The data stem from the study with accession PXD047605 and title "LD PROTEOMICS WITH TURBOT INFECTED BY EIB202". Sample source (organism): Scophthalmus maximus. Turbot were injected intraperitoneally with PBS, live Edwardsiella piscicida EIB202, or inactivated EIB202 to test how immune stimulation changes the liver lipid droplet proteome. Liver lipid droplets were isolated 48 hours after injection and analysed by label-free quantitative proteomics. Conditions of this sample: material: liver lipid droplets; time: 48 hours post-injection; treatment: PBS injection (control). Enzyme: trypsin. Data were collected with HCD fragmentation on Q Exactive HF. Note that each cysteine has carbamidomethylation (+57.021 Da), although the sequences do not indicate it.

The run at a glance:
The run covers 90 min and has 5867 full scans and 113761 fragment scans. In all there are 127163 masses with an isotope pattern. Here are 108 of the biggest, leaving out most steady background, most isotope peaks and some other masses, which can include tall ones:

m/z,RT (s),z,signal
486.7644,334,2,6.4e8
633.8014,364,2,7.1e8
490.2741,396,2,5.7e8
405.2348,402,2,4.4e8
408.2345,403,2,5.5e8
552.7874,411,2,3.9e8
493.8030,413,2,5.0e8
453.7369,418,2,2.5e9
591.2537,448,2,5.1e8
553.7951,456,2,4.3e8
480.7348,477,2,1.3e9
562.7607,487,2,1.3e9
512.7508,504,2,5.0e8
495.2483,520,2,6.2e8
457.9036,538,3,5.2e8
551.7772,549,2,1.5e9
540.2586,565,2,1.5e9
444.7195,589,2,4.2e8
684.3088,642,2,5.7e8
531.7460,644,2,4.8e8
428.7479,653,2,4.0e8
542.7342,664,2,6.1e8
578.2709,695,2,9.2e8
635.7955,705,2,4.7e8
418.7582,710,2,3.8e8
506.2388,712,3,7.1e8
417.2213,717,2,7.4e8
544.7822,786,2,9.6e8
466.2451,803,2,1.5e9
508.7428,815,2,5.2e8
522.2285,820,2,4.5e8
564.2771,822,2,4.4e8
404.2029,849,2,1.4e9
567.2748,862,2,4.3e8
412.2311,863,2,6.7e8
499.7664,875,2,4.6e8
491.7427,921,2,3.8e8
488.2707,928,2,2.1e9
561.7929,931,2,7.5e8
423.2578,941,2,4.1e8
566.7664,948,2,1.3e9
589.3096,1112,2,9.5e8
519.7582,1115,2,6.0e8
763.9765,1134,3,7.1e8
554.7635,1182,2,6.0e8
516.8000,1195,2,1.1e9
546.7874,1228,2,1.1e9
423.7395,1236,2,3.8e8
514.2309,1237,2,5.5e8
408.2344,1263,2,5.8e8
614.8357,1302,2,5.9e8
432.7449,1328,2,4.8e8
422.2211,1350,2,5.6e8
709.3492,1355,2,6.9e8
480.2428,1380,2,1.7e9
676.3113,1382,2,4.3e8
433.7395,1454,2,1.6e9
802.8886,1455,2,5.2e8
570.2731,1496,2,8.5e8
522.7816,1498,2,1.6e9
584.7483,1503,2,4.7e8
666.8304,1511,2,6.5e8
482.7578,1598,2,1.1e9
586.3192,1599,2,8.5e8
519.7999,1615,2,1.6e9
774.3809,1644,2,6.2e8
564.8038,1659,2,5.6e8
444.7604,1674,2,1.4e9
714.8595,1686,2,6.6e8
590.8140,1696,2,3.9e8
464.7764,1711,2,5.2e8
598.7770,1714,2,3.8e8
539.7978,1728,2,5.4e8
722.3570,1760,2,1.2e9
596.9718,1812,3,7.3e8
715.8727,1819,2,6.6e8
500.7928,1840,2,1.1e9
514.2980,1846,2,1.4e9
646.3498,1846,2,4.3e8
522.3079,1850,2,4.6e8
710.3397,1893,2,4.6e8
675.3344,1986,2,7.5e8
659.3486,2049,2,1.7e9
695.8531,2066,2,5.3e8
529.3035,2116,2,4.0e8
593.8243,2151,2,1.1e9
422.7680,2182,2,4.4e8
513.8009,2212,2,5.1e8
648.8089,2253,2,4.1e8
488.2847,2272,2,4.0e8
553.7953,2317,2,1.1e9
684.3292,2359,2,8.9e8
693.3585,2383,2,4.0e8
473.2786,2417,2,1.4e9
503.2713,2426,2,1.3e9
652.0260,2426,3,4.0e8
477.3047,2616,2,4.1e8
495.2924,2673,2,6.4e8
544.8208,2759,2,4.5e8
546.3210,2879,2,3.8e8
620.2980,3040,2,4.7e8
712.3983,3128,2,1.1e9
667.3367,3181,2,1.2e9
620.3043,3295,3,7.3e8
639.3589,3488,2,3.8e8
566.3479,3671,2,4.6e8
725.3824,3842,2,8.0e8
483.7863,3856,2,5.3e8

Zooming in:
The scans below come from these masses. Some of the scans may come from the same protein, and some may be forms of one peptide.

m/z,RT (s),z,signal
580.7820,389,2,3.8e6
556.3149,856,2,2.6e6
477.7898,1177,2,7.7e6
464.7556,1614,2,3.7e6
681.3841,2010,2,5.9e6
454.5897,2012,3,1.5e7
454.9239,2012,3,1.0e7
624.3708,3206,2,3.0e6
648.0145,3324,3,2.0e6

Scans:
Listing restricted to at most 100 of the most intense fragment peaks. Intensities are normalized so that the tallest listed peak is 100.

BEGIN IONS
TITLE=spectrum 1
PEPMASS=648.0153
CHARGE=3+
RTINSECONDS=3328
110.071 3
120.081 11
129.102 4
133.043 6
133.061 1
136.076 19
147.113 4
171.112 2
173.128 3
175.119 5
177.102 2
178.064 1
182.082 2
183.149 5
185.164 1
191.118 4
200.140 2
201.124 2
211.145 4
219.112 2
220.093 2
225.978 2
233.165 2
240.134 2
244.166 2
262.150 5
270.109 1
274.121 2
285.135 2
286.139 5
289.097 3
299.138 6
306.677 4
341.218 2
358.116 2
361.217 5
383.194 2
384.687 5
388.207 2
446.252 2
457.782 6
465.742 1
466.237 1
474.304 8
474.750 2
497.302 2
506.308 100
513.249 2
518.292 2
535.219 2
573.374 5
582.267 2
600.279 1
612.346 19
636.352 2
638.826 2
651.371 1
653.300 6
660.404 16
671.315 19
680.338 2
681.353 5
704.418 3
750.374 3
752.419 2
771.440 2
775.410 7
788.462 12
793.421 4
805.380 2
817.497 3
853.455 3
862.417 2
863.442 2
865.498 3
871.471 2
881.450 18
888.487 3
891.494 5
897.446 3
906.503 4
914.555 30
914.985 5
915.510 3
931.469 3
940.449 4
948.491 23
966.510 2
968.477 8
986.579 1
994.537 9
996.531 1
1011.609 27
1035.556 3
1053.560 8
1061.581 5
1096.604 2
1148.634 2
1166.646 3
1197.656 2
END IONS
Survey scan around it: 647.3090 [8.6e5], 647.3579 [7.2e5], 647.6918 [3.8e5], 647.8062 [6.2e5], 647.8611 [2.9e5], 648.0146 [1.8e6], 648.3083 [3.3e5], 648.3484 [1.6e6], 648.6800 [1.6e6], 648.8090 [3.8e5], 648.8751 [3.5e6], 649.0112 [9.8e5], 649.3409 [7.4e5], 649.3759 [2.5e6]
Best match: HFEVSAPLICQSVLVSR (99%)
Protein: DUF1907 domain containing protein (SMAX5B_004162, A0A2U9B8X5)
Ion assignments: 948.491 [y8], 671.315 [b6], 881.450 [b8], 660.404 [y6], 788.462 [y7], 120.081 [imm F], 994.537 [b9], 474.304 [y4], 653.300 [b6-18], 133.043 [imm C(cam)], 1061.581 [y9], 262.150 [y2], 573.374 [y5], 361.217 [y3], 175.119 [y1], 384.687 [b7^2+], 110.071 [imm H], 853.455 [a8], 931.469 [y8-17], 513.249 [b4], 474.750 [y8^2+], 582.267 [b5-18], 636.352 [y11^2+], 771.440 [y7-17], 863.442 [b8-18], 285.135 [b2], 466.237 [y8-17^2+], 600.279 [b5], 465.742 [y8-18^2+]
Probably mixed in: ISDLNHLLFLYPDRPK, charge 3, m/z 647.69; its peaks: 147.113 [y1], 201.124 [b2], 244.166 [y2], 612.346 [y5], 680.338 [b6], 775.410 [y6], 793.421 [b7], 906.503 [b8], 1035.556 [y8]

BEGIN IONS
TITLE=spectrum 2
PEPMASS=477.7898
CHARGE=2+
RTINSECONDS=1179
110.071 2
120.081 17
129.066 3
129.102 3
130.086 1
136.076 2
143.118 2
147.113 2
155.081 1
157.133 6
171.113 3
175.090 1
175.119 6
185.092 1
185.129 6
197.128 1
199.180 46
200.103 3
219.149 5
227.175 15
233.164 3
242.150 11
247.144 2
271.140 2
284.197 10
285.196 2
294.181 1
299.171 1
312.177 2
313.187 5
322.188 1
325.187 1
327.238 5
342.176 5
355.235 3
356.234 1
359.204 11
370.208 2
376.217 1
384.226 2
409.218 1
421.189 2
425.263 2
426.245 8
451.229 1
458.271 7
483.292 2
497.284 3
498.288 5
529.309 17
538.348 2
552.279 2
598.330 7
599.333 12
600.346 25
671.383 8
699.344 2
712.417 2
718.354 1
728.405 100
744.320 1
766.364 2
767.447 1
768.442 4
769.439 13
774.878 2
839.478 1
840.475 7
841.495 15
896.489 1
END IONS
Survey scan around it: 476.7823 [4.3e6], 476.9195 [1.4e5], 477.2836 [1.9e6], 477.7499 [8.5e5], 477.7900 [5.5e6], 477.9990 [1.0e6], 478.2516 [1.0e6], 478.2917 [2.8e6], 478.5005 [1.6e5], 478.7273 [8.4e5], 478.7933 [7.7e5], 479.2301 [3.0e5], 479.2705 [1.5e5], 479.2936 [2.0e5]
Best match: ILGAAAVPSR (99%)
Protein: DUF1907 domain containing protein (SMAX5B_004162, A0A2U9B8X5)
Ion assignments: 728.405 [y8], 199.180 [a2], 600.346 [y6], 529.309 [y5], 227.175 [b2], 841.495 [y9], 242.150 [int(LGA)], 359.204 [y3], 284.197 [b3], 671.383 [y7], 458.271 [y4], 175.119 [y1], 342.176 [y3-17], 313.187 [int(LGAA)], 327.238 [a4], 200.103 [int(GAA)], 171.113 [int(LG)], 129.066 [int(GA)], 355.235 [b4], 271.140 [int(GAAA)], 143.118 [int(LG-28)], 197.128 [int(VP)], 185.092 [int(PS)]

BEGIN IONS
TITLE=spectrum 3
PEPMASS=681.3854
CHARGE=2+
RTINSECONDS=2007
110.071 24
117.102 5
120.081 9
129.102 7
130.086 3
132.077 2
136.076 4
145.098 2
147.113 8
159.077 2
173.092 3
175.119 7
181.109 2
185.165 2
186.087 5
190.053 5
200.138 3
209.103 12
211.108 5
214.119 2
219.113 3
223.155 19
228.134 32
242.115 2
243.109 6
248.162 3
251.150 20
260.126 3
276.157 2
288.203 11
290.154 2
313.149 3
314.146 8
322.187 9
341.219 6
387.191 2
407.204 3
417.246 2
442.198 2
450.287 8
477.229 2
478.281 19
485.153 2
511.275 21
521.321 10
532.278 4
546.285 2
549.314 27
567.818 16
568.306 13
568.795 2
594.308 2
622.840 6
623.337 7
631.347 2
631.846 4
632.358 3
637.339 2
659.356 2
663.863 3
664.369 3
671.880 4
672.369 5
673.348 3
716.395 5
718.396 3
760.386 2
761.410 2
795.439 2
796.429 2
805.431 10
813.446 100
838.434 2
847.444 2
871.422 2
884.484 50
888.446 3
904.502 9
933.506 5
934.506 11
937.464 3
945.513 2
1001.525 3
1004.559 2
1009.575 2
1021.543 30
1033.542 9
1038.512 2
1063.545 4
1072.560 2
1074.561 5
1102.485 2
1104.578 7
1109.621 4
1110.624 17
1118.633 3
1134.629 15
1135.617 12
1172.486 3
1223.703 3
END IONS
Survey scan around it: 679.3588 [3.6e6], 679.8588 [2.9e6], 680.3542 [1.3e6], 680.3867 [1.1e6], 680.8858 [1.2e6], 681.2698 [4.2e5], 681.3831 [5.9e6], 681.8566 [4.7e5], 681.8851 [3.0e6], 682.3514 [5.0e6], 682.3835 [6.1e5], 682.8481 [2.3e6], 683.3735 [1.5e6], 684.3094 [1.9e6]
Best match: VQLHAPGLEELR (90%)
Protein: DUF1907 domain containing protein (SMAX5B_004162, A0A2U9B8X5)
Ion assignments: 813.446 [y7], 884.484 [y8], 228.134 [b2], 1021.543 [y9], 549.314 [b5], 110.071 [imm H], 511.275 [y9^2+], 251.150 [int(LH)], 478.281 [b4], 223.155 [int(LH-28)], 567.818 [y10^2+], 1134.629 [y10], 209.103 [int(HA)], 288.203 [y2], 521.321 [a5], 322.187 [int(LHA)], 175.119 [y1], 623.337 [y11-17^2+], 341.219 [b3], 622.840 [y11-18^2+], 672.369 [p-18^2+], 211.108 [b2-17], 716.395 [y6], 1074.561 [b10], 631.846 [y11^2+], 200.138 [a2], 417.246 [y3], 181.109 [int(HA-28)], 945.513 [b9], 795.439 [y7-18], 546.285 [y4]
Probably mixed in: TGTAEVSSILEEK, charge 2, m/z 682.35; its peaks: 147.113 [y1], 159.077 [b2], 260.126 [b3], 276.157 [y2], 718.396 [y6], 805.431 [y7], 904.502 [y8], 1033.542 [y9], 1104.578 [y10]

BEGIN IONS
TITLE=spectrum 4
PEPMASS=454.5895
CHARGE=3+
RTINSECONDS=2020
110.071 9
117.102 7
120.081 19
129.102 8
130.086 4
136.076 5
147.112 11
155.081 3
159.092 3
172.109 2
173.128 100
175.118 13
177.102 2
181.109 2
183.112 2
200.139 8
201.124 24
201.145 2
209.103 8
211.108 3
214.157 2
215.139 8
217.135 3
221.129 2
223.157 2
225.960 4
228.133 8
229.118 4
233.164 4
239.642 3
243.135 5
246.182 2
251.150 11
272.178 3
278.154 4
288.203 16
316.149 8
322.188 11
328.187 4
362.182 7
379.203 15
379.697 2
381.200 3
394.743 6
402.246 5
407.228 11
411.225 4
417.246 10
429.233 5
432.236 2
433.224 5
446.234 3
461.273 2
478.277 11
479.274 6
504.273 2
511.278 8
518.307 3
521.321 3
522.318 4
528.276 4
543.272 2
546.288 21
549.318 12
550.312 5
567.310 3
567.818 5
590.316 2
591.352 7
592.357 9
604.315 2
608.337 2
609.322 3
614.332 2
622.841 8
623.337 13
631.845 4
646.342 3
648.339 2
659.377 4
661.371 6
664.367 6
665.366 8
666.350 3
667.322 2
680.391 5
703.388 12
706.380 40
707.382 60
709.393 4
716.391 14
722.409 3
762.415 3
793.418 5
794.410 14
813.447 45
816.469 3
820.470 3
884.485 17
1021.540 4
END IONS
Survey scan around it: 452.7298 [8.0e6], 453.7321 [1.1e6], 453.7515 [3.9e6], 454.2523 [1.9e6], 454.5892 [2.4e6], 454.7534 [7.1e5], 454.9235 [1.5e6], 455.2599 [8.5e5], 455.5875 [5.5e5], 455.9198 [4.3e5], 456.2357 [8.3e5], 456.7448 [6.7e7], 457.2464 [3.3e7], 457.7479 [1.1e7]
Same neutral mass as scan 3, at another charge and at about the same time. Shared peaks include that scan's y4, y6, y7, y8, y9, y9^2+, y10^2+ and y11^2+.
Best match: VQLHAPGLEELR (99%)
Protein: DUF1907 domain containing protein (SMAX5B_004162, A0A2U9B8X5)
Ion assignments: 813.447 [y7], 546.288 [y4], 884.485 [y8], 288.203 [y2], 716.391 [y6], 175.118 [y1], 623.337 [y11-17^2+], 703.388 [b7], 549.318 [b5], 478.277 [b4], 322.188 [int(LHA)], 407.228 [y7^2+], 417.246 [y3], 110.071 [imm H], 511.278 [y9^2+], 228.133 [b2], 200.139 [a2], 622.841 [y11-18^2+], 567.818 [y10^2+], 528.276 [y4-18], 1021.540 [y9], 631.845 [y11^2+], 659.377 [y5], 816.469 [b8], 239.642 [b4^2+], 521.321 [a5], 211.108 [b2-17]
Probably mixed in: SLDLVTMK, charge 2, m/z 453.75; its peaks: 147.112 [y1], 201.124 [b2], 278.154 [y2], 316.149 [b3], 379.203 [y3], 429.233 [b4], 591.352 [y5], 706.380 [y6]

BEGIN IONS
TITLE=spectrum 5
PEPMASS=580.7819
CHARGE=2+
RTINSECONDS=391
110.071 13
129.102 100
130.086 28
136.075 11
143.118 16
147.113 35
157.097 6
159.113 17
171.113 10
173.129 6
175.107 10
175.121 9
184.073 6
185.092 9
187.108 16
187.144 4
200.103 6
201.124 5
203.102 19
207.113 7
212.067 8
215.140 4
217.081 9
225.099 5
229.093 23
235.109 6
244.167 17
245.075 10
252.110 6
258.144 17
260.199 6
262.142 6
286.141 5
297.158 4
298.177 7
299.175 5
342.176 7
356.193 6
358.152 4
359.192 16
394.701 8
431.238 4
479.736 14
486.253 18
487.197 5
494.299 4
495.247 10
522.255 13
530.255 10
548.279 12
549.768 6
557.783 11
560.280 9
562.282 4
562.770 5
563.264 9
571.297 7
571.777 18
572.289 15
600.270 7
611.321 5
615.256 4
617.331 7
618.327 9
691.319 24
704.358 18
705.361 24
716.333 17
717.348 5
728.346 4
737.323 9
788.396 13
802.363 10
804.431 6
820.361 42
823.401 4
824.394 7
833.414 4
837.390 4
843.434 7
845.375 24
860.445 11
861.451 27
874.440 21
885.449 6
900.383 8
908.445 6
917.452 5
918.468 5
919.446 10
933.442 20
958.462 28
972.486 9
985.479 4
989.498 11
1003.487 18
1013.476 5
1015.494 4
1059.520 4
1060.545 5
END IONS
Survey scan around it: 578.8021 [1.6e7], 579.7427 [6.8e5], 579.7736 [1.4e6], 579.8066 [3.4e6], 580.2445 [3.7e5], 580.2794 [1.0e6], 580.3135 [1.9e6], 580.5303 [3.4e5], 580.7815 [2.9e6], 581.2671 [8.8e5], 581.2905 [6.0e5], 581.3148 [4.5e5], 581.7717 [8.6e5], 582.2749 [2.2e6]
Best match: TTLEGHYPDK (99%)
Protein: DUF1907 domain containing protein (SMAX5B_004162, A0A2U9B8X5)
Ion assignments: 129.102 [y1-18], 147.113 [y1], 130.086 [y1-17], 958.462 [y8], 845.375 [y7], 203.102 [b2], 571.777 [p-18^2+], 716.333 [y6], 359.192 [y3], 479.736 [y8^2+], 522.255 [y4], 110.071 [imm H], 136.075 [imm Y], 802.363 [b7], 175.107 [a2], 530.255 [y9^2+], 185.092 [b2-18], 298.177 [b3-18], 262.142 [y2], 358.152 [int(GHY)], 1059.520 [y9]

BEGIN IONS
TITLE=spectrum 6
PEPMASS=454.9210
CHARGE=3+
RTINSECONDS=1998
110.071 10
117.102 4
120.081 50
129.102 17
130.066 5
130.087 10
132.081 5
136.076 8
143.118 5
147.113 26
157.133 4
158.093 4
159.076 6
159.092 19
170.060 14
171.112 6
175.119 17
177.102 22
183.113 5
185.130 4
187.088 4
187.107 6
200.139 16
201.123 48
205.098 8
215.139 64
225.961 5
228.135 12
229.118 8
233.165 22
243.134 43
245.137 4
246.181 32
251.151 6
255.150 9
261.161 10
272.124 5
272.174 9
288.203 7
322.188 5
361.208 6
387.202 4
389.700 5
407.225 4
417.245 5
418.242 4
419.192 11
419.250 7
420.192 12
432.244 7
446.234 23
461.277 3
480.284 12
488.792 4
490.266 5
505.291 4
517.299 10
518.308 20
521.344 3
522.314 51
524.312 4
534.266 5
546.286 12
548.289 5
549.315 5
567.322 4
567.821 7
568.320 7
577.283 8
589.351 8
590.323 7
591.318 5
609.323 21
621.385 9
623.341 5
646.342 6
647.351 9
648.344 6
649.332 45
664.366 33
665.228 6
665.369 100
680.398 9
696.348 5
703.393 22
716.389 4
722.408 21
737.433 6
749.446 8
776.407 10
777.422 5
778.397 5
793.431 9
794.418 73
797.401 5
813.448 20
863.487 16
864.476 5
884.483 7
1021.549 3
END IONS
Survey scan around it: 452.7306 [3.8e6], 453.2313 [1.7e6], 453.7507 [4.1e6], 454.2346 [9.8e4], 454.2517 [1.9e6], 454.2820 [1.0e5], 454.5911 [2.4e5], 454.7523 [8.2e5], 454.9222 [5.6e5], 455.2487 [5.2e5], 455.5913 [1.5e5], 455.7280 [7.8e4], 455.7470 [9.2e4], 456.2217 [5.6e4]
Best match: VQLHAPGLEELR at M+1 (90%)
Protein: DUF1907 domain containing protein (SMAX5B_004162, A0A2U9B8X5)
Ion assignments: 703.393 [b7], 813.448 [y7], 175.119 [y1], 200.139 [a2], 546.286 [y4], 228.135 [b2], 110.071 [imm H], 884.483 [y8], 568.320 [y10^2+ iso1], 288.203 [y2], 567.821 [y10^2+], 623.341 [y11-17^2+], 549.315 [b5], 417.245 [y3], 716.389 [y6], 158.093 [y1-17], 407.225 [y7^2+], 1021.549 [y9]

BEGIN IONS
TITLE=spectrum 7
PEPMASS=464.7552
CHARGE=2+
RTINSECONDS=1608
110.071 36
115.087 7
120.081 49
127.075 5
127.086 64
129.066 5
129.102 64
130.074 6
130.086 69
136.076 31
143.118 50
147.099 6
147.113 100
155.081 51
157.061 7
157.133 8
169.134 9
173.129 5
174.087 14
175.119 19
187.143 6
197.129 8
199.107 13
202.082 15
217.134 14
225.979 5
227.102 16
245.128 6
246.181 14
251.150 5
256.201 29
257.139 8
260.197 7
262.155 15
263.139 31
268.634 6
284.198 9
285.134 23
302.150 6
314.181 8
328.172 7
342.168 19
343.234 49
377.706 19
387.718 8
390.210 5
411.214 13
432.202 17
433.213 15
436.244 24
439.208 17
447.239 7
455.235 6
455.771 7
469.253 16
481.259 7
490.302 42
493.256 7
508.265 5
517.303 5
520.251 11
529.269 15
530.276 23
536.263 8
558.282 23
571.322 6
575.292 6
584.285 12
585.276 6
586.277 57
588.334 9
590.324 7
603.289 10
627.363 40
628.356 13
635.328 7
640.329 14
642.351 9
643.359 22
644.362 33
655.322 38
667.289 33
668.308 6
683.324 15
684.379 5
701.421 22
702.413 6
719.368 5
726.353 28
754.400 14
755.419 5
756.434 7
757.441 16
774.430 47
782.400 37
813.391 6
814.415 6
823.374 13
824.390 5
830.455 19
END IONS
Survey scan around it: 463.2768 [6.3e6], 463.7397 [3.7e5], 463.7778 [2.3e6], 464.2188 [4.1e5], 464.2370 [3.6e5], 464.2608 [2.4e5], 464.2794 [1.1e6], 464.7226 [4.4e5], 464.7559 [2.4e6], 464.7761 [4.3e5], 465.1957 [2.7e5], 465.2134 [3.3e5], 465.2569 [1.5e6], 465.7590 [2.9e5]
Best match: GPFHFPVK (99%)
Protein: DUF1907 domain containing protein (SMAX5B_004162, A0A2U9B8X5)
Ion assignments: 147.113 [y1], 130.086 [y1-17], 127.086 [a2], 129.102 [y1-18], 586.277 [b5], 155.081 [b2], 120.081 [imm F], 343.234 [y3], 774.430 [y6], 490.302 [y4], 627.363 [y5], 782.400 [b7], 110.071 [imm H], 436.244 [y7^2+], 558.282 [a5], 285.134 [int(FH)], 342.168 [b6^2+], 432.202 [int(FHF)], 439.208 [b4], 683.324 [b6], 754.400 [a7], 217.134 [int(PF-28)], 246.181 [y2], 411.214 [a4], 169.134 [int(PV-28)], 387.718 [y6^2+], 197.129 [int(PV)], 257.139 [int(FH-28)], 314.181 [y5^2+], 302.150 [b3], 245.128 [int(PF)]
Probably mixed in: NSAADFFR, charge 2, m/z 464.22; its peaks: 175.119 [y1], 202.082 [b2], 469.253 [y3], 584.285 [y4], 655.322 [y5], 726.353 [y6], 813.391 [y7]

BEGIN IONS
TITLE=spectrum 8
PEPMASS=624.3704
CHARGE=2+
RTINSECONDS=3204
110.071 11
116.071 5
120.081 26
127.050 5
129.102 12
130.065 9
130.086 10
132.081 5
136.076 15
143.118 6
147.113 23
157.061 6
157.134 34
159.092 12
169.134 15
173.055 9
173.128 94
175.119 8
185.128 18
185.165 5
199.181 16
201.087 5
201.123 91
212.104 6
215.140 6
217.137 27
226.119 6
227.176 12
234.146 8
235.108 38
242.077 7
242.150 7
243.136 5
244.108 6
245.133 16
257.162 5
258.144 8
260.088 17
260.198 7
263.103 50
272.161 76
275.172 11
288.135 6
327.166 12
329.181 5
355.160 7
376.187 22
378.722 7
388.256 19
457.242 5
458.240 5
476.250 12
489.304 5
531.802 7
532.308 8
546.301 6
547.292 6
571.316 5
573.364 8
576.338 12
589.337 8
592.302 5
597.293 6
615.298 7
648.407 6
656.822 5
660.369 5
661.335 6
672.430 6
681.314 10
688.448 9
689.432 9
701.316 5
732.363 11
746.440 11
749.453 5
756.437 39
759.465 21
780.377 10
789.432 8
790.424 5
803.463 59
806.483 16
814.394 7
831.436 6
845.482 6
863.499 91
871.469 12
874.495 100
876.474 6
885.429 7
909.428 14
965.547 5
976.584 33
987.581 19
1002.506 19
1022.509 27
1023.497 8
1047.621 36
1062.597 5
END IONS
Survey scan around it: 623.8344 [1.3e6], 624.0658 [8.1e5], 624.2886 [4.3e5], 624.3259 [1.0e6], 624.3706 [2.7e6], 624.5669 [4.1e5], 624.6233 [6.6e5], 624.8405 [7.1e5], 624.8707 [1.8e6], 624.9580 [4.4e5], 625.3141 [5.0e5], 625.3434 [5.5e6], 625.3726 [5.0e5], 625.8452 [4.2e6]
Best match: SLALGGTFIIQK (99%)
Protein: DUF1907 domain containing protein (SMAX5B_004162, A0A2U9B8X5)
Ion assignments: 173.128 [a2], 201.123 [b2], 863.499 [y8], 272.161 [b3], 1047.621 [y10], 976.584 [y9], 120.081 [imm F], 147.113 [y1], 388.256 [y3], 806.483 [y7], 129.102 [y1-18], 275.172 [y2], 130.086 [y1-17], 258.144 [y2-17], 242.150 [int(ALG)], 845.482 [y8-18], 648.407 [y5], 257.162 [y2-18], 329.181 [int(LGGT)], 749.453 [y6]
Probably mixed in: DFLAGGISAAISK, charge 2, m/z 625.34; its peaks: 234.146 [y2], 263.103 [b2], 376.187 [b3], 489.304 [y5], 576.338 [y6], 746.440 [y8], 803.463 [y9], 874.495 [y10], 987.581 [y11]

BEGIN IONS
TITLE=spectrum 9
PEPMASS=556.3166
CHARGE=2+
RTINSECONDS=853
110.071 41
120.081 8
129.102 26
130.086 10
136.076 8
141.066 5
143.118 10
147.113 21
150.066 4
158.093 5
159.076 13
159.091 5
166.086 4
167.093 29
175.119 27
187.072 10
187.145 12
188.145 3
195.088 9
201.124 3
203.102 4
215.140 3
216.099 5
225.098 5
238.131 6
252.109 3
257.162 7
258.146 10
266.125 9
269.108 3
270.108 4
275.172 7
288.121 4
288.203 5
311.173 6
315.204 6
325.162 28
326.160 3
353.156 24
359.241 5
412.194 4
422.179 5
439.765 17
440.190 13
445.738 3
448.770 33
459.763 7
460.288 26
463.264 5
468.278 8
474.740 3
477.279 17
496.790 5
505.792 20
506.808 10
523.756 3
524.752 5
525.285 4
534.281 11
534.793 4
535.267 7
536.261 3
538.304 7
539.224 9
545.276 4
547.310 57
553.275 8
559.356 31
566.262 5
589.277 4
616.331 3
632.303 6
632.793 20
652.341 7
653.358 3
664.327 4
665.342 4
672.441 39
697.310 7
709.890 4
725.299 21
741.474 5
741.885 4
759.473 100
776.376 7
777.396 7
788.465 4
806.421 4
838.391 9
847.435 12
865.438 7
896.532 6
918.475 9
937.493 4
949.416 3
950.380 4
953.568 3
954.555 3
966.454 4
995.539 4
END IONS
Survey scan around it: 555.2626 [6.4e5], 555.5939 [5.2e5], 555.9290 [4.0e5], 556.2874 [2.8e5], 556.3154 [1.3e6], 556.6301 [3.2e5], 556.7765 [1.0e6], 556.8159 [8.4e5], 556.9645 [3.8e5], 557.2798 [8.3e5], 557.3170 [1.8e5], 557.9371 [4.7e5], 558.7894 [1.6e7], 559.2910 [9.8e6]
Best match: TGGHSLVTALR (99%)
Protein: DUF1907 domain containing protein (SMAX5B_004162, A0A2U9B8X5)
Ion assignments: 759.473 [y7], 547.310 [p-18^2+], 110.071 [imm H], 672.441 [y6], 448.770 [y8^2+], 559.356 [y5], 167.093 [int(GH-28)], 325.162 [a4], 175.119 [y1], 460.288 [y4], 353.156 [b4], 505.792 [y10^2+], 477.279 [y9^2+], 439.765 [y8-18^2+], 159.076 [b2], 440.190 [b5], 195.088 [int(GH)], 468.278 [y9-18^2+], 553.275 [b6], 652.341 [b7], 535.267 [b6-18], 896.532 [y8], 141.066 [b2-18], 359.241 [y3], 288.203 [y2], 422.179 [b5-18], 225.098 [int(HS)], 496.790 [y10-18^2+], 216.099 [b3], 158.093 [y1-17], 806.421 [b9-18], 412.194 [a5], 252.109 [int(GGH)], 201.124 [int(SL)]

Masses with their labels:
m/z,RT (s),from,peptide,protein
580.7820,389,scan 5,TTLEGHYPDK,DUF1907 domain containing protein (A0A2U9B8X5)
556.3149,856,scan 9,TGGHSLVTALR,DUF1907 domain containing protein (A0A2U9B8X5)
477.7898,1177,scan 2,ILGAAAVPSR,DUF1907 domain containing protein (A0A2U9B8X5)
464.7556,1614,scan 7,GPFHFPVK,DUF1907 domain containing protein (A0A2U9B8X5)
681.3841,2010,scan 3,VQLHAPGLEELR,DUF1907 domain containing protein (A0A2U9B8X5)
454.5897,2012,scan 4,VQLHAPGLEELR,DUF1907 domain containing protein (A0A2U9B8X5)
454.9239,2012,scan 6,VQLHAPGLEELR at M+1,DUF1907 domain containing protein (A0A2U9B8X5)
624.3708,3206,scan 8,SLALGGTFIIQK,DUF1907 domain containing protein (A0A2U9B8X5)
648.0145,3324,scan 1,HFEVSAPLICQSVLVSR,DUF1907 domain containing protein (A0A2U9B8X5)

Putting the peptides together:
- Scans 1, 2, 3, 4, 5, 6, 7, 8 and 9: 7 peptides of DUF1907 domain containing protein (SMAX5B_004162, A0A2U9B8X5). These scans cover residues 36-47, 74-81, 124-133, 209-241 and 270-286 of its 345 residues.